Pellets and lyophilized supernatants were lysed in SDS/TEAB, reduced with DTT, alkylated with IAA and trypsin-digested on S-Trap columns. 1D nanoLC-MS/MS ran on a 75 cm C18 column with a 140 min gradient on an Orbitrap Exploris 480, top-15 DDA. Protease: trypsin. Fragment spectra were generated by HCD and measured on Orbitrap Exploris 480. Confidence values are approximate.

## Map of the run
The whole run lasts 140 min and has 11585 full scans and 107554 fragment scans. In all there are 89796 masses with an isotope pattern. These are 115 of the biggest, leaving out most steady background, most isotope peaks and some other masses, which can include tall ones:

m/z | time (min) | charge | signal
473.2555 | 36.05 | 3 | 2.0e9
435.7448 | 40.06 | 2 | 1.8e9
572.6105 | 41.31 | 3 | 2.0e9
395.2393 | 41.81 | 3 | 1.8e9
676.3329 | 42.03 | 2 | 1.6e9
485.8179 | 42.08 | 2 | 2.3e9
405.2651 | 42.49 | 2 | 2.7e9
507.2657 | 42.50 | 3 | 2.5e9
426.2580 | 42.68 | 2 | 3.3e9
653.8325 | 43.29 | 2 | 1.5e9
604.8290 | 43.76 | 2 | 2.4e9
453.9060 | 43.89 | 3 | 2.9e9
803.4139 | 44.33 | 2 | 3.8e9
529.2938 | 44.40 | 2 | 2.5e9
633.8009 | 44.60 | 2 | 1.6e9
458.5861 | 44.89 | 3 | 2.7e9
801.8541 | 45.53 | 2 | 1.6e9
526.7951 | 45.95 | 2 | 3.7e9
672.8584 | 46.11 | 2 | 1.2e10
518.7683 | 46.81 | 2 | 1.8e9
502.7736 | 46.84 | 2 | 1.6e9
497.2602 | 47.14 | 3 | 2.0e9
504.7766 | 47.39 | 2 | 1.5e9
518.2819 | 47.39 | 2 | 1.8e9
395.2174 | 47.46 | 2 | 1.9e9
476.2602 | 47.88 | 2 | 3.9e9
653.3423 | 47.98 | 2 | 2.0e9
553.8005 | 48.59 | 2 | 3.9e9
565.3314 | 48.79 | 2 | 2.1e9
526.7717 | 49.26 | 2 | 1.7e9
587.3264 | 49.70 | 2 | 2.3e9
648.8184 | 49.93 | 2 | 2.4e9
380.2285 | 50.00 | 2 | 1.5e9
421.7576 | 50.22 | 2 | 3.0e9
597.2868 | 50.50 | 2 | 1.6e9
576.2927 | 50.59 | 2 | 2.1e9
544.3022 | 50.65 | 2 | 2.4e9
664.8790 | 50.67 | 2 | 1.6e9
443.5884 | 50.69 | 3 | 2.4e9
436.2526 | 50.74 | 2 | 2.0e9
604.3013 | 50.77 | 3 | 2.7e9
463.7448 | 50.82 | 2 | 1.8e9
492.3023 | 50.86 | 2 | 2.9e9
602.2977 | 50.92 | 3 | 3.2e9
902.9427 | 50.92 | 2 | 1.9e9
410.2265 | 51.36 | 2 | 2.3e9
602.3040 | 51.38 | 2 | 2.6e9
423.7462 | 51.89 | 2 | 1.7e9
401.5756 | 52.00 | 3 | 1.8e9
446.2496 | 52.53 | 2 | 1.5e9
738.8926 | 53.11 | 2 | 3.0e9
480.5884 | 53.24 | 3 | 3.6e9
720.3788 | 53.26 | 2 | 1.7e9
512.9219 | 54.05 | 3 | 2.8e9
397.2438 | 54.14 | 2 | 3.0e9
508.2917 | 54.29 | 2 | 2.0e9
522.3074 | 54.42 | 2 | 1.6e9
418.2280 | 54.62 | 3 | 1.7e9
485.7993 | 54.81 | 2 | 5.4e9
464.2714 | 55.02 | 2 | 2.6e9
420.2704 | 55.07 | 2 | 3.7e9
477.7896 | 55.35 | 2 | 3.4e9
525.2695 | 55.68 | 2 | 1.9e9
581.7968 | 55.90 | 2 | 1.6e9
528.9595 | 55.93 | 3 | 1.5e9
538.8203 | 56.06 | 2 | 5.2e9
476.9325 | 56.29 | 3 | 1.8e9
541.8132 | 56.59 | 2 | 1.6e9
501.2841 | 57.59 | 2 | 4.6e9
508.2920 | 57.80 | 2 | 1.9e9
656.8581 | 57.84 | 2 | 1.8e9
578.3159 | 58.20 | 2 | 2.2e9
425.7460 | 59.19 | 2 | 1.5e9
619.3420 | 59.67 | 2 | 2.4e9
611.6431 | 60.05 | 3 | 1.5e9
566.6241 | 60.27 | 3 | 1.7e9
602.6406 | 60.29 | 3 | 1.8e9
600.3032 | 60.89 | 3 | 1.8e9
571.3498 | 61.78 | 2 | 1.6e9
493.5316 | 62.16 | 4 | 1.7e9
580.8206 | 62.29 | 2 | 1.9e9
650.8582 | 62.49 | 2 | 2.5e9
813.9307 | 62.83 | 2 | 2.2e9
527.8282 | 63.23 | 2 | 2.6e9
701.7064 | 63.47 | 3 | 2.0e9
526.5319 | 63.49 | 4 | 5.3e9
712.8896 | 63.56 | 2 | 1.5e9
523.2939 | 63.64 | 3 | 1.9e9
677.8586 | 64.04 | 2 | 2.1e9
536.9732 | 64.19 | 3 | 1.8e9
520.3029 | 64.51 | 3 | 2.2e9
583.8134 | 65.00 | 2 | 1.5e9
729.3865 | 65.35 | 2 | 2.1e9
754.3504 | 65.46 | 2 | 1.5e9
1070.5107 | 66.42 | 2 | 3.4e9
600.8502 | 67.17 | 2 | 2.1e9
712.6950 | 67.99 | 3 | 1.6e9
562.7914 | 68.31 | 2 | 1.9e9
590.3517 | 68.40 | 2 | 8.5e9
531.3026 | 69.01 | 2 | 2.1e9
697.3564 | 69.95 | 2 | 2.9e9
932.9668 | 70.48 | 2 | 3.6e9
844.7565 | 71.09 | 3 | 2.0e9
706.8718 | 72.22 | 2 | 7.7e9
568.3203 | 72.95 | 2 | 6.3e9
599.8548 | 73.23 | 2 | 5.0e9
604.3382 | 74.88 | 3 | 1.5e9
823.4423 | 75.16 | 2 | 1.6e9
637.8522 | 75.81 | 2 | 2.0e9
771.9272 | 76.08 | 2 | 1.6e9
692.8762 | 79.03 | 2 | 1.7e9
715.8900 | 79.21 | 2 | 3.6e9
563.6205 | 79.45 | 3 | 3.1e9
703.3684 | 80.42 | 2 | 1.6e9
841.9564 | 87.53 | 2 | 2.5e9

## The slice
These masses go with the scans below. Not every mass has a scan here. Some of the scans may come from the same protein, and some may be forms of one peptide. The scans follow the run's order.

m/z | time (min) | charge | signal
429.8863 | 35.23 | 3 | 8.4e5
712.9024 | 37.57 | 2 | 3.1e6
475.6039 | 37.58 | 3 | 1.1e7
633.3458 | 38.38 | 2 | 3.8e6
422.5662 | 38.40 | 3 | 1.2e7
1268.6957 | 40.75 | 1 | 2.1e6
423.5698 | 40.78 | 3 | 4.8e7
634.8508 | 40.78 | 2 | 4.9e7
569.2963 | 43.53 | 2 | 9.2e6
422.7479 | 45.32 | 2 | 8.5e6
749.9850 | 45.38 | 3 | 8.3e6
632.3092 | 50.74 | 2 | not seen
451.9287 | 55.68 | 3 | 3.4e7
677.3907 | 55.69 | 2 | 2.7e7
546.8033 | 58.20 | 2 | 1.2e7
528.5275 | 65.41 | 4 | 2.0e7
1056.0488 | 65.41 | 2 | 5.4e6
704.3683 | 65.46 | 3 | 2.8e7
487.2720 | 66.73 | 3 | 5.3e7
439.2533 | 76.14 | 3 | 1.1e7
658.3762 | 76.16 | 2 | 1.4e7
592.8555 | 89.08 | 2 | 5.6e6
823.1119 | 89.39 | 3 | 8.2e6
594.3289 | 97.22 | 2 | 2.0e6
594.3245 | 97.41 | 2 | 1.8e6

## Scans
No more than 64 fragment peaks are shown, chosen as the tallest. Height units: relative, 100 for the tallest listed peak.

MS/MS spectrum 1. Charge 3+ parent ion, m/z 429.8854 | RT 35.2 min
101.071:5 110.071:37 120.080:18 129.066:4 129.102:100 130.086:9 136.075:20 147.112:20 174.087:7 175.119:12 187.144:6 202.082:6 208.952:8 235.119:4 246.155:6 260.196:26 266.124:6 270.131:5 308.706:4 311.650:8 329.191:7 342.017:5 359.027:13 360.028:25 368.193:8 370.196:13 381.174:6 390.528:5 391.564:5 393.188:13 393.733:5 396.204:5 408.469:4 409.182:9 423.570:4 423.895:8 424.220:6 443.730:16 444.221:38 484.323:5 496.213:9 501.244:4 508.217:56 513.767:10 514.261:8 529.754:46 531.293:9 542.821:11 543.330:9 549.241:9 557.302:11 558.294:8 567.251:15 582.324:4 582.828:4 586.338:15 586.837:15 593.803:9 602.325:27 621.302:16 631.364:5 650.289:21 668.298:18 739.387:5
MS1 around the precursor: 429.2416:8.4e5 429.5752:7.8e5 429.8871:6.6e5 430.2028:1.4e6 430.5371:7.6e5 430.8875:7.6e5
Assignments: 175.119 y1 +R | 531.293 y4 +ENI | 602.325 y5 +A | 739.387 y6 +H | 370.196 y6++ | 443.730 y7++ +F | 501.244 y8++ +D | 529.754 y9++ +G | 593.803 y10++ +K | 396.204 y10+++ | 514.261 y4-NH3 | 110.071 immonium H | 120.080 immonium F
Best candidate: TKGDFHAENIR
Estimated probability: 0.99
Protein: UDP-N-acetylmuramate--L-alanine ligase (murC, A0AB37M936, Bacteroides intestinalis)
Probably co-isolated: AGHTEATIDM(+15.99)AR (3+, m/z 430.20): 129.066 b2 | 246.155 y2 | 266.124 b3 | 496.213 b5 | 508.217 y4 | 567.251 b6 | 621.302 y5 | 668.298 b7

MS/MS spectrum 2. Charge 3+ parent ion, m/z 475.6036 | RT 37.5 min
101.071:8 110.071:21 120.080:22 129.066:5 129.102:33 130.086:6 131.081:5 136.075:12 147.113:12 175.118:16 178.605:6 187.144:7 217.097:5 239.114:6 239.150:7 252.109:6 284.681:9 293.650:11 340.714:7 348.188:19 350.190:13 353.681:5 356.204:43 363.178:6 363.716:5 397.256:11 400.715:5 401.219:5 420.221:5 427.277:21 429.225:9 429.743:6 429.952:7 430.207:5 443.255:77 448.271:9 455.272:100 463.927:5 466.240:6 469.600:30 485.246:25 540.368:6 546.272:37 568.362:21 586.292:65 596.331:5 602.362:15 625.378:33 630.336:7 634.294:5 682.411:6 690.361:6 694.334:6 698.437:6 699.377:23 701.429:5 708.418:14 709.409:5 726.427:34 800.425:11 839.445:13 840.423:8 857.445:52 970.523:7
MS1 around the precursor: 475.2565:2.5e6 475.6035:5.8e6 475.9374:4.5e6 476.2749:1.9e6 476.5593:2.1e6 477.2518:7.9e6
Assignments: 147.113 y1 +K | 348.188 y3 +NS | 485.246 y4 +H | 586.292 y5 +T | 293.650 y5++ | 699.377 y6 +I | 350.190 y6++ | 800.425 y7 +T | 400.715 y7++ | 857.445 y8 +G | 429.225 y8++ | 970.523 y9 +L | 356.204 b3 +RAQ | 178.605 b3++ | 455.272 b4 +V | 284.681 b5++ +L | 625.378 b6 +G | 726.427 b7 +T | 363.716 b7++ | 596.331 b11++ | 129.102 y1-H2O | 130.086 y1-NH3 | 840.423 y8-NH3 | 420.221 y8-H2O++ | 708.418 b7-H2O | 427.277 a4 | 469.600 p-H2O+++ | 239.114 int. TH | 252.109 int. HN | 466.240 int. ITHN | 101.071 immonium Q | 110.071 immonium H | 401.219 y7++ isotope
Best candidate: RAQVLGTITHNSK
Estimated probability: 0.99
Protein: UDP-N-acetylmuramate--L-alanine ligase (murC, A0AB37M936, Bacteroides intestinalis)

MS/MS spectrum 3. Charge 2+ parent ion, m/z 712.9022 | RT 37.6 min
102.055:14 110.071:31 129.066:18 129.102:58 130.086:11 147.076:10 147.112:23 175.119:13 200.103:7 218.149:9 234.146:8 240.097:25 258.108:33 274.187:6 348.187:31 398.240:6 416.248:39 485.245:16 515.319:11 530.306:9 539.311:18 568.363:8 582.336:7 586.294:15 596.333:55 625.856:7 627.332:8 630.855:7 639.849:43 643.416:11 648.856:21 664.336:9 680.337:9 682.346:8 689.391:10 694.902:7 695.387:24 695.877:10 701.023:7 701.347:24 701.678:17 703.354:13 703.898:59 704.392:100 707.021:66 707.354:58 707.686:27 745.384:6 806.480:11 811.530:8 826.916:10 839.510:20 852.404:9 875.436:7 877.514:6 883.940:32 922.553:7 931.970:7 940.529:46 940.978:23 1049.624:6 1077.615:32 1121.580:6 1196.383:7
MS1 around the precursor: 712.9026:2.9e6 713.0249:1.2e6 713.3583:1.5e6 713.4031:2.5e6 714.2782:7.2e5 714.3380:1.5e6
Same neutral mass as scan 2, in a different charge state and at about the same time. Recurring here: that scan's b11++, y1, y3, y4 and y5.
Assignments: 147.112 y1 +K | 234.146 y2 +S | 348.187 y3 +N | 485.245 y4 +H | 586.294 y5 +T | 839.510 b8 | 1077.615 b10 +TH | 539.311 b10++ | 596.333 b11++ +N | 639.849 b12++ +S | 129.102 y1-H2O | 130.086 y1-NH3 | 682.346 y6-NH3 | 922.553 b9-H2O | 530.306 b10-H2O++ | 1049.624 a10 | 703.898 p-H2O++ | 704.392 p-NH3++ | 398.240 int. QVLG | 110.071 immonium H
Best candidate: RAQVLGTITHNSK
Estimated probability: 0.99
Protein: UDP-N-acetylmuramate--L-alanine ligase (murC, A0AB37M936, Bacteroides intestinalis)

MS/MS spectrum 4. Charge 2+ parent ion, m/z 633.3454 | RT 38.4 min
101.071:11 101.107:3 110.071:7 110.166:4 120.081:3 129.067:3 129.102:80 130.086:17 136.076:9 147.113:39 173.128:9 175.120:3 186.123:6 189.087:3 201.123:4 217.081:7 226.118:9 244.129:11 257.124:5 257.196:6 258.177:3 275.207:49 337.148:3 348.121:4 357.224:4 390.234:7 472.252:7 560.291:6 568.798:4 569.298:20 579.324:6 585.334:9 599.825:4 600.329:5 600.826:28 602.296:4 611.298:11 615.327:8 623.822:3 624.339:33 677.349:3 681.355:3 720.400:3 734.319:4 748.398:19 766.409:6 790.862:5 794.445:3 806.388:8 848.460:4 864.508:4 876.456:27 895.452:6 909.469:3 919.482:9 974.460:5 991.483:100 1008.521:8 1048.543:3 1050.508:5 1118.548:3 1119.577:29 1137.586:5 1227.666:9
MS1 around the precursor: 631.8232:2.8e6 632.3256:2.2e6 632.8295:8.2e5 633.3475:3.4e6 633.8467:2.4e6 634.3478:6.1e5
Assignments: 147.113 y1 +K | 275.207 y2 +K | 390.234 y3 +D | 681.355 y5 +YQ | 794.445 y6 +L | 909.469 y7 +D | 201.123 b2 +SI | 357.224 b3 +R | 472.252 b4 +D | 585.334 b5 +L | 748.398 b6 +Y | 876.456 b7 +Q | 991.483 b8 +D | 1119.577 b9 +K | 560.291 b9++ | 129.102 y1-H2O | 130.086 y1-NH3 | 257.196 y2-H2O | 1048.543 y8-NH3 | 974.460 b8-NH3 | 173.128 a2 | 720.400 a6 | 848.460 a7 | 624.339 p-H2O++ | 244.129 int. DK | 101.071 immonium Q | 101.107 immonium K | 136.076 immonium Y
Best candidate: SIRDLYQDKK
Estimated probability: 0.99
Protein: UDP-N-acetylmuramate--L-alanine ligase (murC, A0AB37M936, Bacteroides intestinalis)
Probably co-isolated: GAQLEGSKEFAK (2+, m/z 632.83): 129.067 b2 | 257.124 b3 | 766.409 y7 | 895.452 y8 | 1118.548 b11

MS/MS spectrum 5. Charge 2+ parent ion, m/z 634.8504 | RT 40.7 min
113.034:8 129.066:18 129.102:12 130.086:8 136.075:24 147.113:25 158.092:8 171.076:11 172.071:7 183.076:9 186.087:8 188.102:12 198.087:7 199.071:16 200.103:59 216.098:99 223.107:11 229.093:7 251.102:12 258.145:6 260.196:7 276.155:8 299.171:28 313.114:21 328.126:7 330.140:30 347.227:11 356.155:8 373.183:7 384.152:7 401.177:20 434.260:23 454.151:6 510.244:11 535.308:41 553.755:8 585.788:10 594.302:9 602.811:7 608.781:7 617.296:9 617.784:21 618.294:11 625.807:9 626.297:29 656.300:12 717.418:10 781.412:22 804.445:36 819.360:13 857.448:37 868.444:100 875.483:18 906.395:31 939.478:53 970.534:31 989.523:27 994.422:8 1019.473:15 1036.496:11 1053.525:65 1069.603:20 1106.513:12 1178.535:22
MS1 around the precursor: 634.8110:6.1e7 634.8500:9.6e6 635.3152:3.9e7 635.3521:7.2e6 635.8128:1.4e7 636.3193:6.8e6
Relative to scan 2, the neutral mass is about 156.10 Da lighter. Recurring here: that scan's y1, y8 and y9. Shifted by that mass: scan 2's b3 to 200.103 (b2 here), b4 to 299.171 (b3 here).
Assignments: 147.113 y1 +K | 857.448 y8 | 970.534 y9 +L | 1069.603 y10 +V | 535.308 y10++ | 200.103 b2 +AQ | 299.171 b3 +V | 129.102 y1-H2O | 130.086 y1-NH3 | 183.076 b2-NH3
Best candidate: AQVLGTITHNSK
Estimated probability: 0.90
Protein: UDP-N-acetylmuramate--L-alanine ligase (murC, A0AB37M936, Bacteroides intestinalis)
Probably co-isolated: TNNASM(+15.99)VTSSLK (2+, m/z 634.81): 216.098 b2 | 260.196 y2 | 330.140 b3 | 347.227 y3 | 401.177 b4 | 434.260 y4 | 781.412 y7 | 868.444 y8 | 939.478 y9 | 1053.525 y10

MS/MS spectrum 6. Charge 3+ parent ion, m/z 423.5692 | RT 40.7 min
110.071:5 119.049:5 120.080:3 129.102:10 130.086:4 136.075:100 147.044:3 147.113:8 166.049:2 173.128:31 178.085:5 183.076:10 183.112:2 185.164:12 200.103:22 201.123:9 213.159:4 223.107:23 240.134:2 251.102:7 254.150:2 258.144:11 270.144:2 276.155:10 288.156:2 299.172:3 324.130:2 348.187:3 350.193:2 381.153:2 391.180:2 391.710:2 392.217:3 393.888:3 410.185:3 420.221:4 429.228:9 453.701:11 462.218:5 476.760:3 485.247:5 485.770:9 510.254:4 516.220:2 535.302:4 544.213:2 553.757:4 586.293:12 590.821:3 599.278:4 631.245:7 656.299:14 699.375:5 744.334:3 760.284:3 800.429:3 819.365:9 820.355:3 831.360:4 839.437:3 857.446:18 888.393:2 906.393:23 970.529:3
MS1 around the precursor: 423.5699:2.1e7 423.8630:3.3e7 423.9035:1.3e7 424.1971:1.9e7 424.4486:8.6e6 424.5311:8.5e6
Same neutral mass as scan 5, in a different charge state and at about the same time. The peaks in common include that scan's b2, b3, y1, y8, y9 and y10++.
Assignments: 147.113 y1 +K | 348.187 y3 +NS | 485.247 y4 +H | 586.293 y5 +T | 699.375 y6 +I | 350.193 y6++ | 800.429 y7 +T | 857.446 y8 +G | 429.228 y8++ | 970.529 y9 +L | 485.770 y9++ | 535.302 y10++ +V | 200.103 b2 +AQ | 299.172 b3 +V | 129.102 y1-H2O | 130.086 y1-NH3 | 391.710 y7-H2O++ | 839.437 y8-H2O | 420.221 y8-H2O++ | 476.760 y9-H2O++ | 590.821 y11-NH3++ | 183.076 b2-NH3 | 110.071 immonium H
Best candidate: AQVLGTITHNSK
Estimated probability: 0.99
Protein: UDP-N-acetylmuramate--L-alanine ligase (murC, A0AB37M936, Bacteroides intestinalis)
Probably co-isolated: YSLSYGHADEK (3+, m/z 423.86): 251.102 b2 | 276.155 y2 | 391.180 y3 | 462.218 y4 | 599.278 y5 | 656.299 y6 | 819.365 y7 | 906.393 y8

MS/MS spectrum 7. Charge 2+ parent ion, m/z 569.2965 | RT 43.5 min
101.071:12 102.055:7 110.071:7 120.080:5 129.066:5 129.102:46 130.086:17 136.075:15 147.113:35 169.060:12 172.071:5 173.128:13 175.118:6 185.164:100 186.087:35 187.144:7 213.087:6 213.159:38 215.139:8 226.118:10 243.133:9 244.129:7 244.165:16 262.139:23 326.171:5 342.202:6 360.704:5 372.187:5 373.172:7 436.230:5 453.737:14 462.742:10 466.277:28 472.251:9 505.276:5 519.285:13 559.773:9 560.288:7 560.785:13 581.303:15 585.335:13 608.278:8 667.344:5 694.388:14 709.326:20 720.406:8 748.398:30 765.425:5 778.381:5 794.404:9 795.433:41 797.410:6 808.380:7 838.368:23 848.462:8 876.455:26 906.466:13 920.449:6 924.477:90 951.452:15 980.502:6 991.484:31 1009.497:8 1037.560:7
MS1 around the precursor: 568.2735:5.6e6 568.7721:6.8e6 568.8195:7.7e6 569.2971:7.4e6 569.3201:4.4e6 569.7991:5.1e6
Compared with scan 4, the neutral mass is about 128.10 Da lighter. The peaks in common include that scan's b4, b5, b6, b7, b8 and y1. Moved by the same mass: that scan's y3 to 262.139 (y2 here).
Assignments: 147.113 y1 +K | 262.139 y2 +D | 472.251 b4 | 585.335 b5 +L | 748.398 b6 +Y | 876.455 b7 +Q | 991.484 b8 +D | 129.102 y1-H2O | 130.086 y1-NH3 | 244.129 y2-H2O | 372.187 y3-H2O | 373.172 y3-NH3 | 920.449 y7-NH3 | 173.128 a2 | 720.406 a6 | 848.462 a7 | 560.288 p-H2O++ | 560.785 p-NH3++ | 101.071 immonium Q | 136.075 immonium Y
Best candidate: SIRDLYQDK
Estimated probability: 0.99
Protein: UDP-N-acetylmuramate--L-alanine ligase (murC, A0AB37M936, Bacteroides intestinalis)
Probably co-isolated: VIETIDYRK (2+, m/z 568.81): 213.159 b2 | 342.202 b3 | 466.277 y3 | 581.303 y4 | 694.388 y5 | 795.433 y6 | 924.477 y7 | 1037.560 y8

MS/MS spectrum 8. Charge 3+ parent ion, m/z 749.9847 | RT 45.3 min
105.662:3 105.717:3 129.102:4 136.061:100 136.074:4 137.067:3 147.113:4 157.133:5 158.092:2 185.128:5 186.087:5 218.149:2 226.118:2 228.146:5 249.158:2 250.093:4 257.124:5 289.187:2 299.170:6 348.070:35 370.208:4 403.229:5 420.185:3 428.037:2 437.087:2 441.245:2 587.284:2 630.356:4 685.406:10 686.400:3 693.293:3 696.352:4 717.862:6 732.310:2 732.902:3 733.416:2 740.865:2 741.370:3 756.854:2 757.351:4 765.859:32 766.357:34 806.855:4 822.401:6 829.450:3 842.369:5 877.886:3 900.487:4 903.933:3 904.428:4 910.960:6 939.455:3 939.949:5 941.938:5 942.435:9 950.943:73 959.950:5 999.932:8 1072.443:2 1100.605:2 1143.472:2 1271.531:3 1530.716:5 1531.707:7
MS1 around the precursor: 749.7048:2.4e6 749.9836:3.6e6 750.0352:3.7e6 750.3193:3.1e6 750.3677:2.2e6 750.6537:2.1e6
Assignments: no ion series assigned
Best candidate: no confident match
Seems to contain ions of: LANAAYIPQNDNTNKTDQQK (3+, m/z 749.70): 147.113 y1 | 185.128 b2 | 299.170 b3 | 370.208 b4 | 403.229 y3 | 441.245 b5 | 1530.716 y13

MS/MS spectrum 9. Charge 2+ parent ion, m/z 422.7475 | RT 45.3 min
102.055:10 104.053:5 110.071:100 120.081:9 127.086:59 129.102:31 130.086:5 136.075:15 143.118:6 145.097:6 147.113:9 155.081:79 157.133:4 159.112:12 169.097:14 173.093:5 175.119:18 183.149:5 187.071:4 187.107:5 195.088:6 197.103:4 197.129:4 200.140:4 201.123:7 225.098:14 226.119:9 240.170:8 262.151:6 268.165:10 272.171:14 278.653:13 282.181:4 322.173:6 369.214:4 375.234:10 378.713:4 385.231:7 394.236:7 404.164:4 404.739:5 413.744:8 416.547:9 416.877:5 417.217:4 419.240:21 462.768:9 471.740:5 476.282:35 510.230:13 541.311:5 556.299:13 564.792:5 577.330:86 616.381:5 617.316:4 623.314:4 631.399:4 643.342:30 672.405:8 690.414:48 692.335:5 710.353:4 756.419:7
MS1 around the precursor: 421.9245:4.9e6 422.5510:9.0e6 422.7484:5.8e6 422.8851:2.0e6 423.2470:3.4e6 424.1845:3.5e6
Assignments: 175.119 y1 +R | 262.151 y2 +S | 375.234 y3 +I | 476.282 y4 +T | 577.330 y5 +T | 690.414 y6 +L | 394.236 y7++ +P | 155.081 b2 +GP | 268.165 b3 +L | 369.214 b4 +T | 672.405 y6-H2O | 385.231 y7-H2O++ | 127.086 a2 | 240.170 a3 | 413.744 p-H2O++ | 201.123 int. IS
Best candidate: GPLTTISR
Estimated probability: 0.99
Protein: Glycosyltransferase family 1 protein (EAJ06_11875, A0A4Q5HD09, Bacteroides intestinalis)
Probably co-isolated: HSVGELSHFPR (3+, m/z 422.55): 225.098 b2 | 272.171 y2 | 419.240 y3 | 510.230 b5 | 556.299 y4 | 623.314 b6 | 756.419 y6

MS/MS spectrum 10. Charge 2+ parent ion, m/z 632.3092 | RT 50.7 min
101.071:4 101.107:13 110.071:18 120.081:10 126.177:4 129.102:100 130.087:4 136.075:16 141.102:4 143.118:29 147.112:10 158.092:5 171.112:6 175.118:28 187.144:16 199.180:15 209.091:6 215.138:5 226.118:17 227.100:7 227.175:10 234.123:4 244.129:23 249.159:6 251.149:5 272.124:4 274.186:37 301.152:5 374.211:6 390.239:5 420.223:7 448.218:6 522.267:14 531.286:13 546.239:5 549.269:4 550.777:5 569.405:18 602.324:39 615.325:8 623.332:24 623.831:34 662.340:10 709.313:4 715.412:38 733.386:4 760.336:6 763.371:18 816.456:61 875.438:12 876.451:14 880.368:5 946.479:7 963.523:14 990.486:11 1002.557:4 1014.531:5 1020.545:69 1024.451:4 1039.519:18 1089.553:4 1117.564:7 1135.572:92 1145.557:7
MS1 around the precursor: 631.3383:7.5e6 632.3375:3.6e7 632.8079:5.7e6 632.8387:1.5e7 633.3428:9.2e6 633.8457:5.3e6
Assignments: 175.118 y1 +R | 274.186 y2 +V | 715.412 y6 | 875.438 y7 +C(+57.02) | 946.479 y8 +A | 522.267 y9++ +P | 550.777 y10++ +G | 158.092 y1-NH3 | 101.071 immonium Q | 136.075 immonium Y
Best candidate: YGPAC(+57.02)EQALVR
Estimated probability: 0.99
Protein: Glycosyltransferase family 1 protein (EAJ06_11875, A0A4Q5HD09, Bacteroides intestinalis)
Probably co-isolated: KDGFTLAQEVR (2+, m/z 632.34): 244.129 b2 | 301.152 b3 | 448.218 b4 | 531.286 y4 | 549.269 b5 | 602.324 y5 | 733.386 b7 | 816.456 y7 | 963.523 y8 | 990.486 b9 | 1020.545 y9 | 1089.553 b10 | 1135.572 y10

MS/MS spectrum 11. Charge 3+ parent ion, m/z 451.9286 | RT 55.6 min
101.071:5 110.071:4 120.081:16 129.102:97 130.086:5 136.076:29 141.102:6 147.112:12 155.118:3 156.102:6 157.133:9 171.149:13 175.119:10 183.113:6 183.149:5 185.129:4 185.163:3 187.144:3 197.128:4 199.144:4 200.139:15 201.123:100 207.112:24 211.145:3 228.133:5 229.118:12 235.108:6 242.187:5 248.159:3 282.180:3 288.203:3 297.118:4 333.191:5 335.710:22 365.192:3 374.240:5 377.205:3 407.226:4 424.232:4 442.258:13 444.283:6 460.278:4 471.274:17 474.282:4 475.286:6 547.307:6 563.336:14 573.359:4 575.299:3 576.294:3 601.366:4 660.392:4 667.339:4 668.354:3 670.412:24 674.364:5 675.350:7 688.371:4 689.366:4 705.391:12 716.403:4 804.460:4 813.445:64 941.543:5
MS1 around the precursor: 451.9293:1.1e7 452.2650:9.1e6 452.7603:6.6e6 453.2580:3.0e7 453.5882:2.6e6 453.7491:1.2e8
Assignments: 147.112 y1 +K | 374.240 y4 +AGV | 601.366 y6 +VQ | 813.445 y8 +PD | 407.226 y8++ | 941.543 y9 +K | 471.274 y9++ | 563.336 y11++ +AL | 229.118 b2 +DI | 129.102 y1-H2O | 130.086 y1-NH3 | 201.123 a2 | 228.133 int. AGV | 101.071 immonium Q
Best candidate: DIALKPDVQAGVK
Estimated probability: 0.99
Protein: UDP-N-acetylmuramate--L-alanine ligase (murC, A0AB37M936, Bacteroides intestinalis)

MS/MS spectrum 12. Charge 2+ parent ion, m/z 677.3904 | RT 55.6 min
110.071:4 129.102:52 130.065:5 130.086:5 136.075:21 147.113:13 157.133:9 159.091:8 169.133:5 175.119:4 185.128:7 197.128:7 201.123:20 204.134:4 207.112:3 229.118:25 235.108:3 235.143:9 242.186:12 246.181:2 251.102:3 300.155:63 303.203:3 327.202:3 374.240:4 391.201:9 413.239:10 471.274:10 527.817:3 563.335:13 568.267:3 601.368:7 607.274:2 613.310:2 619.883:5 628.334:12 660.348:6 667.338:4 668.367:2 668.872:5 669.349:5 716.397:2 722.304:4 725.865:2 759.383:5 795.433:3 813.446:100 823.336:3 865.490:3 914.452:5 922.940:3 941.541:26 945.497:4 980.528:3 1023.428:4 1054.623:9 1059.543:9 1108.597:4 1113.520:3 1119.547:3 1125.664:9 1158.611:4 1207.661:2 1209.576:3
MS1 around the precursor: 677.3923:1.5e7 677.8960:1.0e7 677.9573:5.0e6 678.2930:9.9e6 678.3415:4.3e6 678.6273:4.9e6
The same neutral mass as scan 11, in a different charge state and at about the same time. The peaks in common include that scan's b2, y1, y4, y6, y8, y9, y9++ and y11++.
Assignments: 147.113 y1 +K | 246.181 y2 +V | 303.203 y3 +G | 374.240 y4 +A | 601.368 y6 +VQ | 716.397 y7 +D | 813.446 y8 +P | 941.541 y9 +K | 471.274 y9++ | 1054.623 y10 +L | 527.817 y10++ | 1125.664 y11 +A | 563.335 y11++ | 619.883 y12++ +I | 229.118 b2 +DI | 300.155 b3 +A | 413.239 b4 +L | 1108.597 b11 | 1207.661 b12 +V | 129.102 y1-H2O | 130.086 y1-NH3 | 795.433 y8-H2O | 201.123 a2 | 668.872 p-NH3++ | 157.133 int. IA-CO | 185.128 int. IA | 242.186 int. LK
Best candidate: DIALKPDVQAGVK
Estimated probability: 0.99
Protein: UDP-N-acetylmuramate--L-alanine ligase (murC, A0AB37M936, Bacteroides intestinalis)

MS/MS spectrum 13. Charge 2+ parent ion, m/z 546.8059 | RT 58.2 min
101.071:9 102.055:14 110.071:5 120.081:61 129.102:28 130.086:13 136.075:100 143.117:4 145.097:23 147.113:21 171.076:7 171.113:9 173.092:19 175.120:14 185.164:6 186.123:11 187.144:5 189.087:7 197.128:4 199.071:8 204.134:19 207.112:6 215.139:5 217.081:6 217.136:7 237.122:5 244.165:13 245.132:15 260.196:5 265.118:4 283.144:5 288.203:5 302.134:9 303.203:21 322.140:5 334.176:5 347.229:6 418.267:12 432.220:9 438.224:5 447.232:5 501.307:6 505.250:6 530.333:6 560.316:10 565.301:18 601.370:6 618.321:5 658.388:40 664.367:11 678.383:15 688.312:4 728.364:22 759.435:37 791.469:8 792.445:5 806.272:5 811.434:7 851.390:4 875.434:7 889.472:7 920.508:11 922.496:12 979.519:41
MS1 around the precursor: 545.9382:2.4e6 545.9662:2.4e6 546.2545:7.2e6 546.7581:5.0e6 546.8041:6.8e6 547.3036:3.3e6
Assignments: 175.120 y1 +R | 530.333 y4 +IIE | 601.370 y5 +A | 658.388 y6 +G | 759.435 y7 +T | 922.496 y8 +Y | 979.519 y9 +G | 171.113 b2 +IG | 334.176 b3 +Y | 143.117 a2 | 322.140 int. GYT | 102.055 immonium E | 136.075 immonium Y
Best candidate: IGYTGAIIER
Estimated probability: 0.99
Protein: Glycosyltransferase family 1 protein (EAJ06_11875, A0A4Q5HD09, Bacteroides intestinalis)
Probably co-isolated: ESFYM(+15.99)ASLK (2+, m/z 546.25): 147.113 y1 | 217.081 b2 | 260.196 y2 | 347.229 y3 | 418.267 y4 | 565.301 y5 | 728.364 y6 | 875.434 y7

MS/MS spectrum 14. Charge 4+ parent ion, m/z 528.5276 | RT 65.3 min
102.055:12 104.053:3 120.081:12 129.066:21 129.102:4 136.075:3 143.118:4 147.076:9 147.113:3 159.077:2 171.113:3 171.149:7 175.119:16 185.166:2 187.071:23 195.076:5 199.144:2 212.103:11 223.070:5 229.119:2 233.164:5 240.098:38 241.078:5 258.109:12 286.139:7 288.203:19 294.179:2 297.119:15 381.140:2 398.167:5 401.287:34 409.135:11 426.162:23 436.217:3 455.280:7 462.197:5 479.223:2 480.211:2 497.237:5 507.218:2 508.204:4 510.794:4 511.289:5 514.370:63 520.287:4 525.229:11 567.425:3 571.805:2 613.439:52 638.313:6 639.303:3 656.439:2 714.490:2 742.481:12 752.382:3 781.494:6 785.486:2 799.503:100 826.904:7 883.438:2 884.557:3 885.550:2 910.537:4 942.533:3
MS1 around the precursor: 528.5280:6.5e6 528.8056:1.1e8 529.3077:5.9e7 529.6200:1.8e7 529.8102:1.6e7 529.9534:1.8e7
Assignments: 147.113 y1 +K | 942.533 y9 | 826.904 y15++ | 883.438 y16++ +L | 638.313 y17+++ +F | 199.144 b2 +VV | 129.102 y1-H2O | 171.149 a2 | 102.055 immonium E | 120.081 immonium F | 136.075 immonium Y
Best candidate: VVFLSDYAHHPAEIAQSVK
Estimated probability: 0.90
Protein: UDP-N-acetylmuramate--L-alanine ligase (murC, A0AB37M936, Bacteroides intestinalis)
Probably co-isolated: EQGEVLLLR (2+, m/z 528.81): 175.119 y1 | 258.109 b2 | 288.203 y2 | 401.287 y3 | 514.370 y4 | 613.439 y5 | 742.481 y6 | 799.503 y7

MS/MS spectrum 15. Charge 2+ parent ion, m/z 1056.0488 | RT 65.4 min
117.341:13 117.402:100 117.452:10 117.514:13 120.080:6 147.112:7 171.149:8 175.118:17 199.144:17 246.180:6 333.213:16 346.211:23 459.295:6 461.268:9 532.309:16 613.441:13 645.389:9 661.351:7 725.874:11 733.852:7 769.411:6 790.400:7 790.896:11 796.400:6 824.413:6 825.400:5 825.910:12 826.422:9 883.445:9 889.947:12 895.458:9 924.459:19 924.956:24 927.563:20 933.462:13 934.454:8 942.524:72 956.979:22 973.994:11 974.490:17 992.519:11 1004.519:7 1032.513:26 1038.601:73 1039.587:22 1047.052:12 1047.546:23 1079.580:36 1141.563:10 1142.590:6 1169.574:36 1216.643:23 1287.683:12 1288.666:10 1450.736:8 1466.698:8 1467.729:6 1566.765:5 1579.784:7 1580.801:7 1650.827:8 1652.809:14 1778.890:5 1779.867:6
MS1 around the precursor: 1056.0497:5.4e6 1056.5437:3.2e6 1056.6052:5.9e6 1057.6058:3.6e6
Same neutral mass as scan 14, in a different charge state and at about the same time. Shared peaks include that scan's b2, y1, y9 and y16++.
Assignments: 147.112 y1 +K | 246.180 y2 +V | 333.213 y3 +S | 461.268 y4 +Q | 532.309 y5 +A | 645.389 y6 +I | 942.524 y9 +PAE | 1079.580 y10 +H | 1216.643 y11 +H | 1287.683 y12 +A | 1450.736 y13 +Y | 725.874 y13++ | 1652.809 y15 +SD | 883.445 y16++ +L | 956.979 y17++ +F | 199.144 b2 +VV | 346.211 b3 +F | 459.295 b4 +L | 661.351 b6 +SD | 824.413 b7 +Y | 895.458 b8 +A | 1032.513 b9 +H | 1169.574 b10 +H | 1466.698 b13 +PAE | 733.852 b13++ | 1579.784 b14 +I | 790.400 b14++ | 1650.827 b15 +A | 825.910 b15++ | 1778.890 b16 +Q | 889.947 b16++ | 933.462 b17++ +S | 924.459 b17-H2O++ | 924.956 b17-NH3++ | 973.994 b18-H2O++ | 974.490 b18-NH3++ | 171.149 a2 | 1004.519 a9 | 1047.052 p-H2O++ | 1047.546 p-NH3++ | 120.080 immonium F | 790.896 b14++ isotope | 1580.801 b14 isotope
Best candidate: VVFLSDYAHHPAEIAQSVK
Estimated probability: 0.99
Protein: UDP-N-acetylmuramate--L-alanine ligase (murC, A0AB37M936, Bacteroides intestinalis)

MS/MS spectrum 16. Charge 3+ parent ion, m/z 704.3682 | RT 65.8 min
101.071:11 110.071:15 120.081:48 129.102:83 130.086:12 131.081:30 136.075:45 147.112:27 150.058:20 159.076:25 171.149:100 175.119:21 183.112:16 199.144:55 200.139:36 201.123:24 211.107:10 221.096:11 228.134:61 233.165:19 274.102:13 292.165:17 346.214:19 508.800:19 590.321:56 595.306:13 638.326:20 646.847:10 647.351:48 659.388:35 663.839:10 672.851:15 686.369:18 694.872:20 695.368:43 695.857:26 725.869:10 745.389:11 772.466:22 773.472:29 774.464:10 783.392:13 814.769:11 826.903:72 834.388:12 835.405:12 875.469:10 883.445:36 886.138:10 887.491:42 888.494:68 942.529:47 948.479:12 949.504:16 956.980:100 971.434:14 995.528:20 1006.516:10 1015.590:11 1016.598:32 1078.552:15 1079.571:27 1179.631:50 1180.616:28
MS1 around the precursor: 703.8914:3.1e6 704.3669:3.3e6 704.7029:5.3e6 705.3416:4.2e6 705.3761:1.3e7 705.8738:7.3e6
The same neutral mass as scan 15, in a different charge state and at about the same time. Recurring here: scan 15's b2, b3, y1, y9, y10, y13++, y16++ and y17++.
Assignments: 147.112 y1 +K | 942.529 y9 | 1079.571 y10 +H | 725.869 y13++ +YAH | 783.392 y14++ +D | 826.903 y15++ +S | 883.445 y16++ +L | 956.980 y17++ +F | 638.326 y17+++ | 1006.516 y18++ +V | 199.144 b2 +VV | 346.214 b3 +F | 129.102 y1-H2O | 130.086 y1-NH3 | 948.479 y17-NH3++ | 171.149 a2 | 101.071 immonium Q | 110.071 immonium H | 120.081 immonium F | 136.075 immonium Y
Best candidate: VVFLSDYAHHPAEIAQSVK
Estimated probability: 0.99
Protein: UDP-N-acetylmuramate--L-alanine ligase (murC, A0AB37M936, Bacteroides intestinalis)

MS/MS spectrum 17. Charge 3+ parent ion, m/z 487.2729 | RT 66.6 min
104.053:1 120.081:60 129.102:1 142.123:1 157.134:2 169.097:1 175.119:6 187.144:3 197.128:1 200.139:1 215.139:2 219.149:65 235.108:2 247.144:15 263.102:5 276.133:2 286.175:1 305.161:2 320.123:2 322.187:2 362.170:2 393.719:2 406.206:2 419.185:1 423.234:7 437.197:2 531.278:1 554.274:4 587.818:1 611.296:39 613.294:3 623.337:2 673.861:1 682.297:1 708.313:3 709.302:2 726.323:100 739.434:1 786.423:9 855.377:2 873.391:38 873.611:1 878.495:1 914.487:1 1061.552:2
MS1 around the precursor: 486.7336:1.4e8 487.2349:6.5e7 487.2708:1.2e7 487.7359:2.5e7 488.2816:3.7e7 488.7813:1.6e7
Assignments: 175.119 y1 +R | 786.423 y6 | 393.719 y6++ | 914.487 y7 +Q | 1061.552 y8 +F | 531.278 y8++ | 587.818 y9++ +I | 623.337 y10++ +A | 673.861 y11++ +T | 215.139 b2 +IT | 286.175 b3 +A | 197.128 b2-H2O | 187.144 a2 | 120.081 immonium F
Best candidate: ITAIFQPHLYTR
Estimated probability: 0.99
Protein: UDP-N-acetylmuramate--L-alanine ligase (murC, A0AB37M936, Bacteroides intestinalis)
Probably co-isolated: VFDGMTFR (2+, m/z 486.73): 247.144 b2 | 322.187 y2 | 362.170 b3 | 423.234 y3 | 554.274 y4 | 611.296 y5 | 726.323 y6 | 873.391 y7

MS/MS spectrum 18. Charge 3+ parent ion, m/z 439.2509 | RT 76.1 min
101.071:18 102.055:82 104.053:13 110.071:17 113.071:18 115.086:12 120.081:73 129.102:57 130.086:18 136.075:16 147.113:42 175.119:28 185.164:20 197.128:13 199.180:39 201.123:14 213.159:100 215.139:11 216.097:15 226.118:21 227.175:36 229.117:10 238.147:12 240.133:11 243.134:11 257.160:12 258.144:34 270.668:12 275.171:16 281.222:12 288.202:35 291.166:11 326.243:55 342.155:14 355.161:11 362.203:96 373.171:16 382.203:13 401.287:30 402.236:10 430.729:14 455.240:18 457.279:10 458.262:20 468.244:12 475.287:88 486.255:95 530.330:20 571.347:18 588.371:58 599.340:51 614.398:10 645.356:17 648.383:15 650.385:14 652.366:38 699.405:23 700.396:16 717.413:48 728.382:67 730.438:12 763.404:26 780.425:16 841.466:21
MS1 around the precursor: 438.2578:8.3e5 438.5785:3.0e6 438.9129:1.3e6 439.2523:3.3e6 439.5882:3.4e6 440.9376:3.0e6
Assignments: 147.113 y1 +K | 275.171 y2 +Q | 362.203 y3 +S | 475.287 y4 +L | 238.147 y4++ | 588.371 y5 +L | 717.413 y6 +E | 258.144 b2 +KE | 373.171 b3 +D | 486.255 b4 +I | 599.340 b5 +L | 728.382 b6 +E | 841.466 b7 +L | 129.102 y1-H2O | 130.086 y1-NH3 | 257.160 y2-H2O | 457.279 y4-H2O | 458.262 y4-NH3 | 571.347 y5-NH3 | 699.405 y6-H2O | 240.133 b2-H2O | 355.161 b3-H2O | 468.244 b4-H2O | 291.166 b5-H2O++ | 199.180 int. IL-CO | 201.123 int. LS | 215.139 int. LE-CO | 216.097 int. SQ | 227.175 int. IL | 229.117 int. DI | 243.134 int. LE | 101.071 immonium Q | 102.055 immonium E
Best candidate: KEDILELLSQK
Estimated probability: 0.90
Protein: UDP-N-acetylmuramate--L-alanine ligase (murC, A0AB37M936, Bacteroides intestinalis)
Probably co-isolated: GFHLITDEIIR (3+, m/z 438.58): 175.119 y1 | 288.202 y2 | 342.155 b3 | 401.287 y3 | 455.240 b4 | 530.330 y4 | 645.356 y5

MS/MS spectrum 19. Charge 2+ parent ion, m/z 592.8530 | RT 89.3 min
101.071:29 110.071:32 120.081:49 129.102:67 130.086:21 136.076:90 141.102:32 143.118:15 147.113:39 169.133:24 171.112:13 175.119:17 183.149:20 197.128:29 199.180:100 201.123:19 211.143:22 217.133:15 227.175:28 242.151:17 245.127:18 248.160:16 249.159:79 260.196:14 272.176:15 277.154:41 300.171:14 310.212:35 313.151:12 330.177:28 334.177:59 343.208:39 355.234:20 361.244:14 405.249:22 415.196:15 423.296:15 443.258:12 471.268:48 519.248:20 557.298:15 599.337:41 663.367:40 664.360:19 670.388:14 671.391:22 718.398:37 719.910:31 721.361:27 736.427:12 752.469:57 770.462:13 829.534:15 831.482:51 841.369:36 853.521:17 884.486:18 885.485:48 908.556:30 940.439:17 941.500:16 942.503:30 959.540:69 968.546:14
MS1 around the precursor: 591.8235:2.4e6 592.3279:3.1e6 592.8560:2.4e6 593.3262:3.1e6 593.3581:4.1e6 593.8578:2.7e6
Assignments: no ion series assigned
Best candidate: unassigned
Seems to contain ions of: LIQIEDILTK (2+, m/z 593.36): 147.113 y1 | 227.175 b2 | 248.160 y2 | 355.234 b3 | 361.244 y3 | 718.398 y6 | 831.482 y7 | 959.540 y8

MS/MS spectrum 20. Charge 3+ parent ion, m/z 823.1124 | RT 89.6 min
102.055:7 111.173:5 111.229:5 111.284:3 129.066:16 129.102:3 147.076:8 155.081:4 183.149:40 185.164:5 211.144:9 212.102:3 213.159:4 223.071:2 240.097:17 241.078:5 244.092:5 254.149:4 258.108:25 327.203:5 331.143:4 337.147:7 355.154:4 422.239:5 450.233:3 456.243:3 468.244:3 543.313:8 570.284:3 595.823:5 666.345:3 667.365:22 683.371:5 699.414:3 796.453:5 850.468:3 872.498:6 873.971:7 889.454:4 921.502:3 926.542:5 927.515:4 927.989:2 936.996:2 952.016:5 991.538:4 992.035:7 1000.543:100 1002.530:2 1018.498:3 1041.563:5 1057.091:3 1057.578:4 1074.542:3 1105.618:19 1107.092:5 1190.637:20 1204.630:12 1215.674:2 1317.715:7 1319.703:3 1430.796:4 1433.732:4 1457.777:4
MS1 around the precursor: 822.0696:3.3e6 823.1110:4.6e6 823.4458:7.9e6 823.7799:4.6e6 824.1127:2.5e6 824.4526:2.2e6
Assignments: 543.313 y5 | 699.414 y6 +R | 926.542 y8 +NL | 1041.563 y9 +D | 1204.630 y10 +Y | 1317.715 y11 +I | 1430.796 y12 +L | 873.971 y15++ +TSQ | 952.016 y17++ +GV | 1000.543 y18++ +P | 1057.091 y19++ +I | 1105.618 y20++ +P | 258.108 b2 +EQ | 468.244 b4 +PI | 129.102 y1-H2O | 991.538 y18-H2O++ | 992.035 y18-NH3++ | 240.097 b2-H2O | 241.078 b2-NH3 | 337.147 b3-H2O | 450.233 b4-H2O | 1002.530 b18-H2O++ | 102.055 a1 | 155.081 int. PG | 183.149 int. PI-CO | 211.144 int. PI | 254.149 int. PGV | 570.284 int. PGVTSQ
Best candidate: EQPIPGVTSQLIYDNLRPGIEK
Estimated probability: 0.99
Protein: UDP-N-acetylmuramate--L-alanine ligase (murC, A0AB37M936, Bacteroides intestinalis)

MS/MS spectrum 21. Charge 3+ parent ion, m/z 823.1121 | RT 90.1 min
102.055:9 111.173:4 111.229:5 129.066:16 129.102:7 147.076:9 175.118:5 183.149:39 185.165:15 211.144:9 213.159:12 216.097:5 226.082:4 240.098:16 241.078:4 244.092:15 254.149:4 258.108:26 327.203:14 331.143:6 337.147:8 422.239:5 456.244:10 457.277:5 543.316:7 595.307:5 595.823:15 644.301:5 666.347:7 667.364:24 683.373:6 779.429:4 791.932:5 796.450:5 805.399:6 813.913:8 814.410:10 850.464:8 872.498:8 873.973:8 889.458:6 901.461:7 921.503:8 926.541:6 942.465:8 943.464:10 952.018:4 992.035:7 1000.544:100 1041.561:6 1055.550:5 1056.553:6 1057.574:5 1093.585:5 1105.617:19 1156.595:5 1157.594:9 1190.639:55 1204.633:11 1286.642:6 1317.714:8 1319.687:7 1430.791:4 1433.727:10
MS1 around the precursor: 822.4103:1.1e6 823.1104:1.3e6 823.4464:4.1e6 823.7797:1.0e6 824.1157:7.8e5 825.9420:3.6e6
The same precursor as scan 20 and at about the same time. Shared peaks include scan 20's y9, y10, y11, y12, y15++, y17++, y18++ and y20++.
Assignments: 543.316 y5 | 926.541 y8 +NLR | 1041.561 y9 +D | 1204.633 y10 +Y | 1317.714 y11 +I | 1430.791 y12 +L | 873.973 y15++ +TSQ | 952.018 y17++ +GV | 1000.544 y18++ +P | 1105.617 y20++ +PI | 258.108 b2 +EQ | 129.102 y1-H2O | 992.035 y18-NH3++ | 240.098 b2-H2O | 241.078 b2-NH3 | 337.147 b3-H2O | 102.055 a1 | 254.149 int. PGV
Best candidate: EQPIPGVTSQLIYDNLRPGIEK
Estimated probability: 0.90
Protein: UDP-N-acetylmuramate--L-alanine ligase (murC, A0AB37M936, Bacteroides intestinalis)

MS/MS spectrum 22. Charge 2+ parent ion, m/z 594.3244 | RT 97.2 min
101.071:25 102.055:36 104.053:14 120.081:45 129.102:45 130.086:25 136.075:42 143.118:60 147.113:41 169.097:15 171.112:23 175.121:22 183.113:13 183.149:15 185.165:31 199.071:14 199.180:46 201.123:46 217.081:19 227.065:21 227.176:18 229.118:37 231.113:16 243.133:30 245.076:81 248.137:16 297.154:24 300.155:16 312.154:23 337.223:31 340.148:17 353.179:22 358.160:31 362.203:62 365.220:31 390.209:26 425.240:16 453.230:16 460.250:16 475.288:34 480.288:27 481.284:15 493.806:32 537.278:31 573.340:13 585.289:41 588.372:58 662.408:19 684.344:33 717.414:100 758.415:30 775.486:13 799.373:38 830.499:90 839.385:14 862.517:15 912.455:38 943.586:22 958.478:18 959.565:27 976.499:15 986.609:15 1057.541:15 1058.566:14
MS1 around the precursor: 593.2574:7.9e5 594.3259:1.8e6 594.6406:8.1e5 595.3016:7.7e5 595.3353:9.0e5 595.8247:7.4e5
Relative to scan 18, the neutral mass is about 128.10 Da lighter. The peaks in common include scan 18's y1, y3, y4, y5 and y6. Shifted by that mass: scan 18's b3 to 245.076 (b2 here), b4 to 358.160 (b3 here).
Assignments: 147.113 y1 +K | 362.203 y3 +SQ | 475.288 y4 +L | 588.372 y5 +L | 717.414 y6 +E | 830.499 y7 +L | 943.586 y8 +I | 245.076 b2 +ED | 358.160 b3 +I | 129.102 y1-H2O | 130.086 y1-NH3 | 227.065 b2-H2O | 340.148 b3-H2O | 453.230 b4-H2O | 102.055 a1 | 217.081 a2 | 101.071 immonium Q
Best candidate: EDILELLSQK
Estimated probability: 0.90
Protein: UDP-N-acetylmuramate--L-alanine ligase (murC, A0AB37M936, Bacteroides intestinalis)
Probably co-isolated: QFLDFFGTGR (2+, m/z 594.29): 390.209 y4 | 537.278 y5 | 684.344 y6 | 799.373 y7 | 912.455 y8

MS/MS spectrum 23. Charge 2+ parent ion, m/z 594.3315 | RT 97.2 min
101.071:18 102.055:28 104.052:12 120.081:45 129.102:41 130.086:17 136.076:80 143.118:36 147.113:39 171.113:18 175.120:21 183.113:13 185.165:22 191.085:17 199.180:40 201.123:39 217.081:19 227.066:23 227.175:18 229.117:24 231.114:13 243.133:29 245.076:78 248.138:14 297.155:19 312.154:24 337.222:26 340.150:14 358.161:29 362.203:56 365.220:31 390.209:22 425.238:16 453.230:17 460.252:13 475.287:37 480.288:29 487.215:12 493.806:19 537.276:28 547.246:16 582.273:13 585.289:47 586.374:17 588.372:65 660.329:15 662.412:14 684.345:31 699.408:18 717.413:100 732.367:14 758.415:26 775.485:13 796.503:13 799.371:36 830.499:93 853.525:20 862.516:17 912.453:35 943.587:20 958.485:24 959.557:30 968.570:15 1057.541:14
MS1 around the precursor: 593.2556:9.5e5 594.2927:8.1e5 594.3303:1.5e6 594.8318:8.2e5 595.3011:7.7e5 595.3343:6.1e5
Same precursor as scan 22 and at about the same time. Shared peaks include that scan's b3, y1, y3, y4, y5, y6, y7 and y8.
Assignments: 147.113 y1 +K | 362.203 y3 +SQ | 475.287 y4 +L | 588.372 y5 +L | 717.413 y6 +E | 830.499 y7 +L | 943.587 y8 +I | 245.076 b2 +ED | 358.161 b3 +I | 129.102 y1-H2O | 130.086 y1-NH3 | 699.408 y6-H2O | 227.066 b2-H2O | 340.150 b3-H2O | 453.230 b4-H2O | 582.273 b5-H2O | 102.055 a1 | 217.081 a2 | 101.071 immonium Q
Best candidate: EDILELLSQK
Estimated probability: 0.99
Protein: UDP-N-acetylmuramate--L-alanine ligase (murC, A0AB37M936, Bacteroides intestinalis)
Probably co-isolated: QFLDFFGTGR (2+, m/z 594.29): 175.120 y1 | 390.209 y4 | 537.276 y5 | 684.345 y6 | 799.371 y7 | 912.453 y8

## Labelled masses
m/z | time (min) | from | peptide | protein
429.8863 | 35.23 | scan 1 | TKGDFHAENIR | murC
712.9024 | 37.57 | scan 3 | RAQVLGTITHNSK | murC
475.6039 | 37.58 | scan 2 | RAQVLGTITHNSK | murC
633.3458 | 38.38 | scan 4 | SIRDLYQDKK | murC
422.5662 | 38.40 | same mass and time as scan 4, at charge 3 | SIRDLYQDKK | murC
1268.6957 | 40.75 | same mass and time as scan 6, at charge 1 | AQVLGTITHNSK | murC
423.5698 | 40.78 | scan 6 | AQVLGTITHNSK | murC
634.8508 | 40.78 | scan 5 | AQVLGTITHNSK | murC
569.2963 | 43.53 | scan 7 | SIRDLYQDK | murC
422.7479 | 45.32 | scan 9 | GPLTTISR | Glycosyltransferase family 1 protein (A0A4Q5HD09)
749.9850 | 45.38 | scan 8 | unknown | -
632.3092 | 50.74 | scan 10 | YGPAC(+57.02)EQALVR | Glycosyltransferase family 1 protein (A0A4Q5HD09)
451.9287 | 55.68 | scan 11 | DIALKPDVQAGVK | murC
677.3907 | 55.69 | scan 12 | DIALKPDVQAGVK | murC
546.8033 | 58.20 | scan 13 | IGYTGAIIER | Glycosyltransferase family 1 protein (A0A4Q5HD09)
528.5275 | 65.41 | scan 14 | VVFLSDYAHHPAEIAQSVK | murC
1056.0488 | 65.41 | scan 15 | VVFLSDYAHHPAEIAQSVK | murC
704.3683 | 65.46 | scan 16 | VVFLSDYAHHPAEIAQSVK | murC
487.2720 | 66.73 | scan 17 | ITAIFQPHLYTR | murC
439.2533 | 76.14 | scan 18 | KEDILELLSQK | murC
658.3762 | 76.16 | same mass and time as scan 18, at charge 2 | KEDILELLSQK | murC
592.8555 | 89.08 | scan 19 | unknown | -
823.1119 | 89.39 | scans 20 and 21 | EQPIPGVTSQLIYDNLRPGIEK | murC
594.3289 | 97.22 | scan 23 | EDILELLSQK | murC
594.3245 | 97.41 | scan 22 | EDILELLSQK | murC

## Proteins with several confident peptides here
- Scans 1, 2, 3, 4, 5, 6, 7, 11, 12, 14, 15, 16, 17, 18, 20, 21, 22 and 23: 11 peptides of UDP-N-acetylmuramate--L-alanine ligase (murC, A0AB37M936, Bacteroides intestinalis). These scans cover residues 101-113, 225-237, 244-254, 327-367, 395-416 and 421-431 of its 459 residues.
- Scans 9, 10 and 13: 3 peptides of Glycosyltransferase family 1 protein (EAJ06_11875, A0A4Q5HD09, Bacteroides intestinalis). These scans cover residues 53-60, 166-176 and 231-240 of its 403 residues.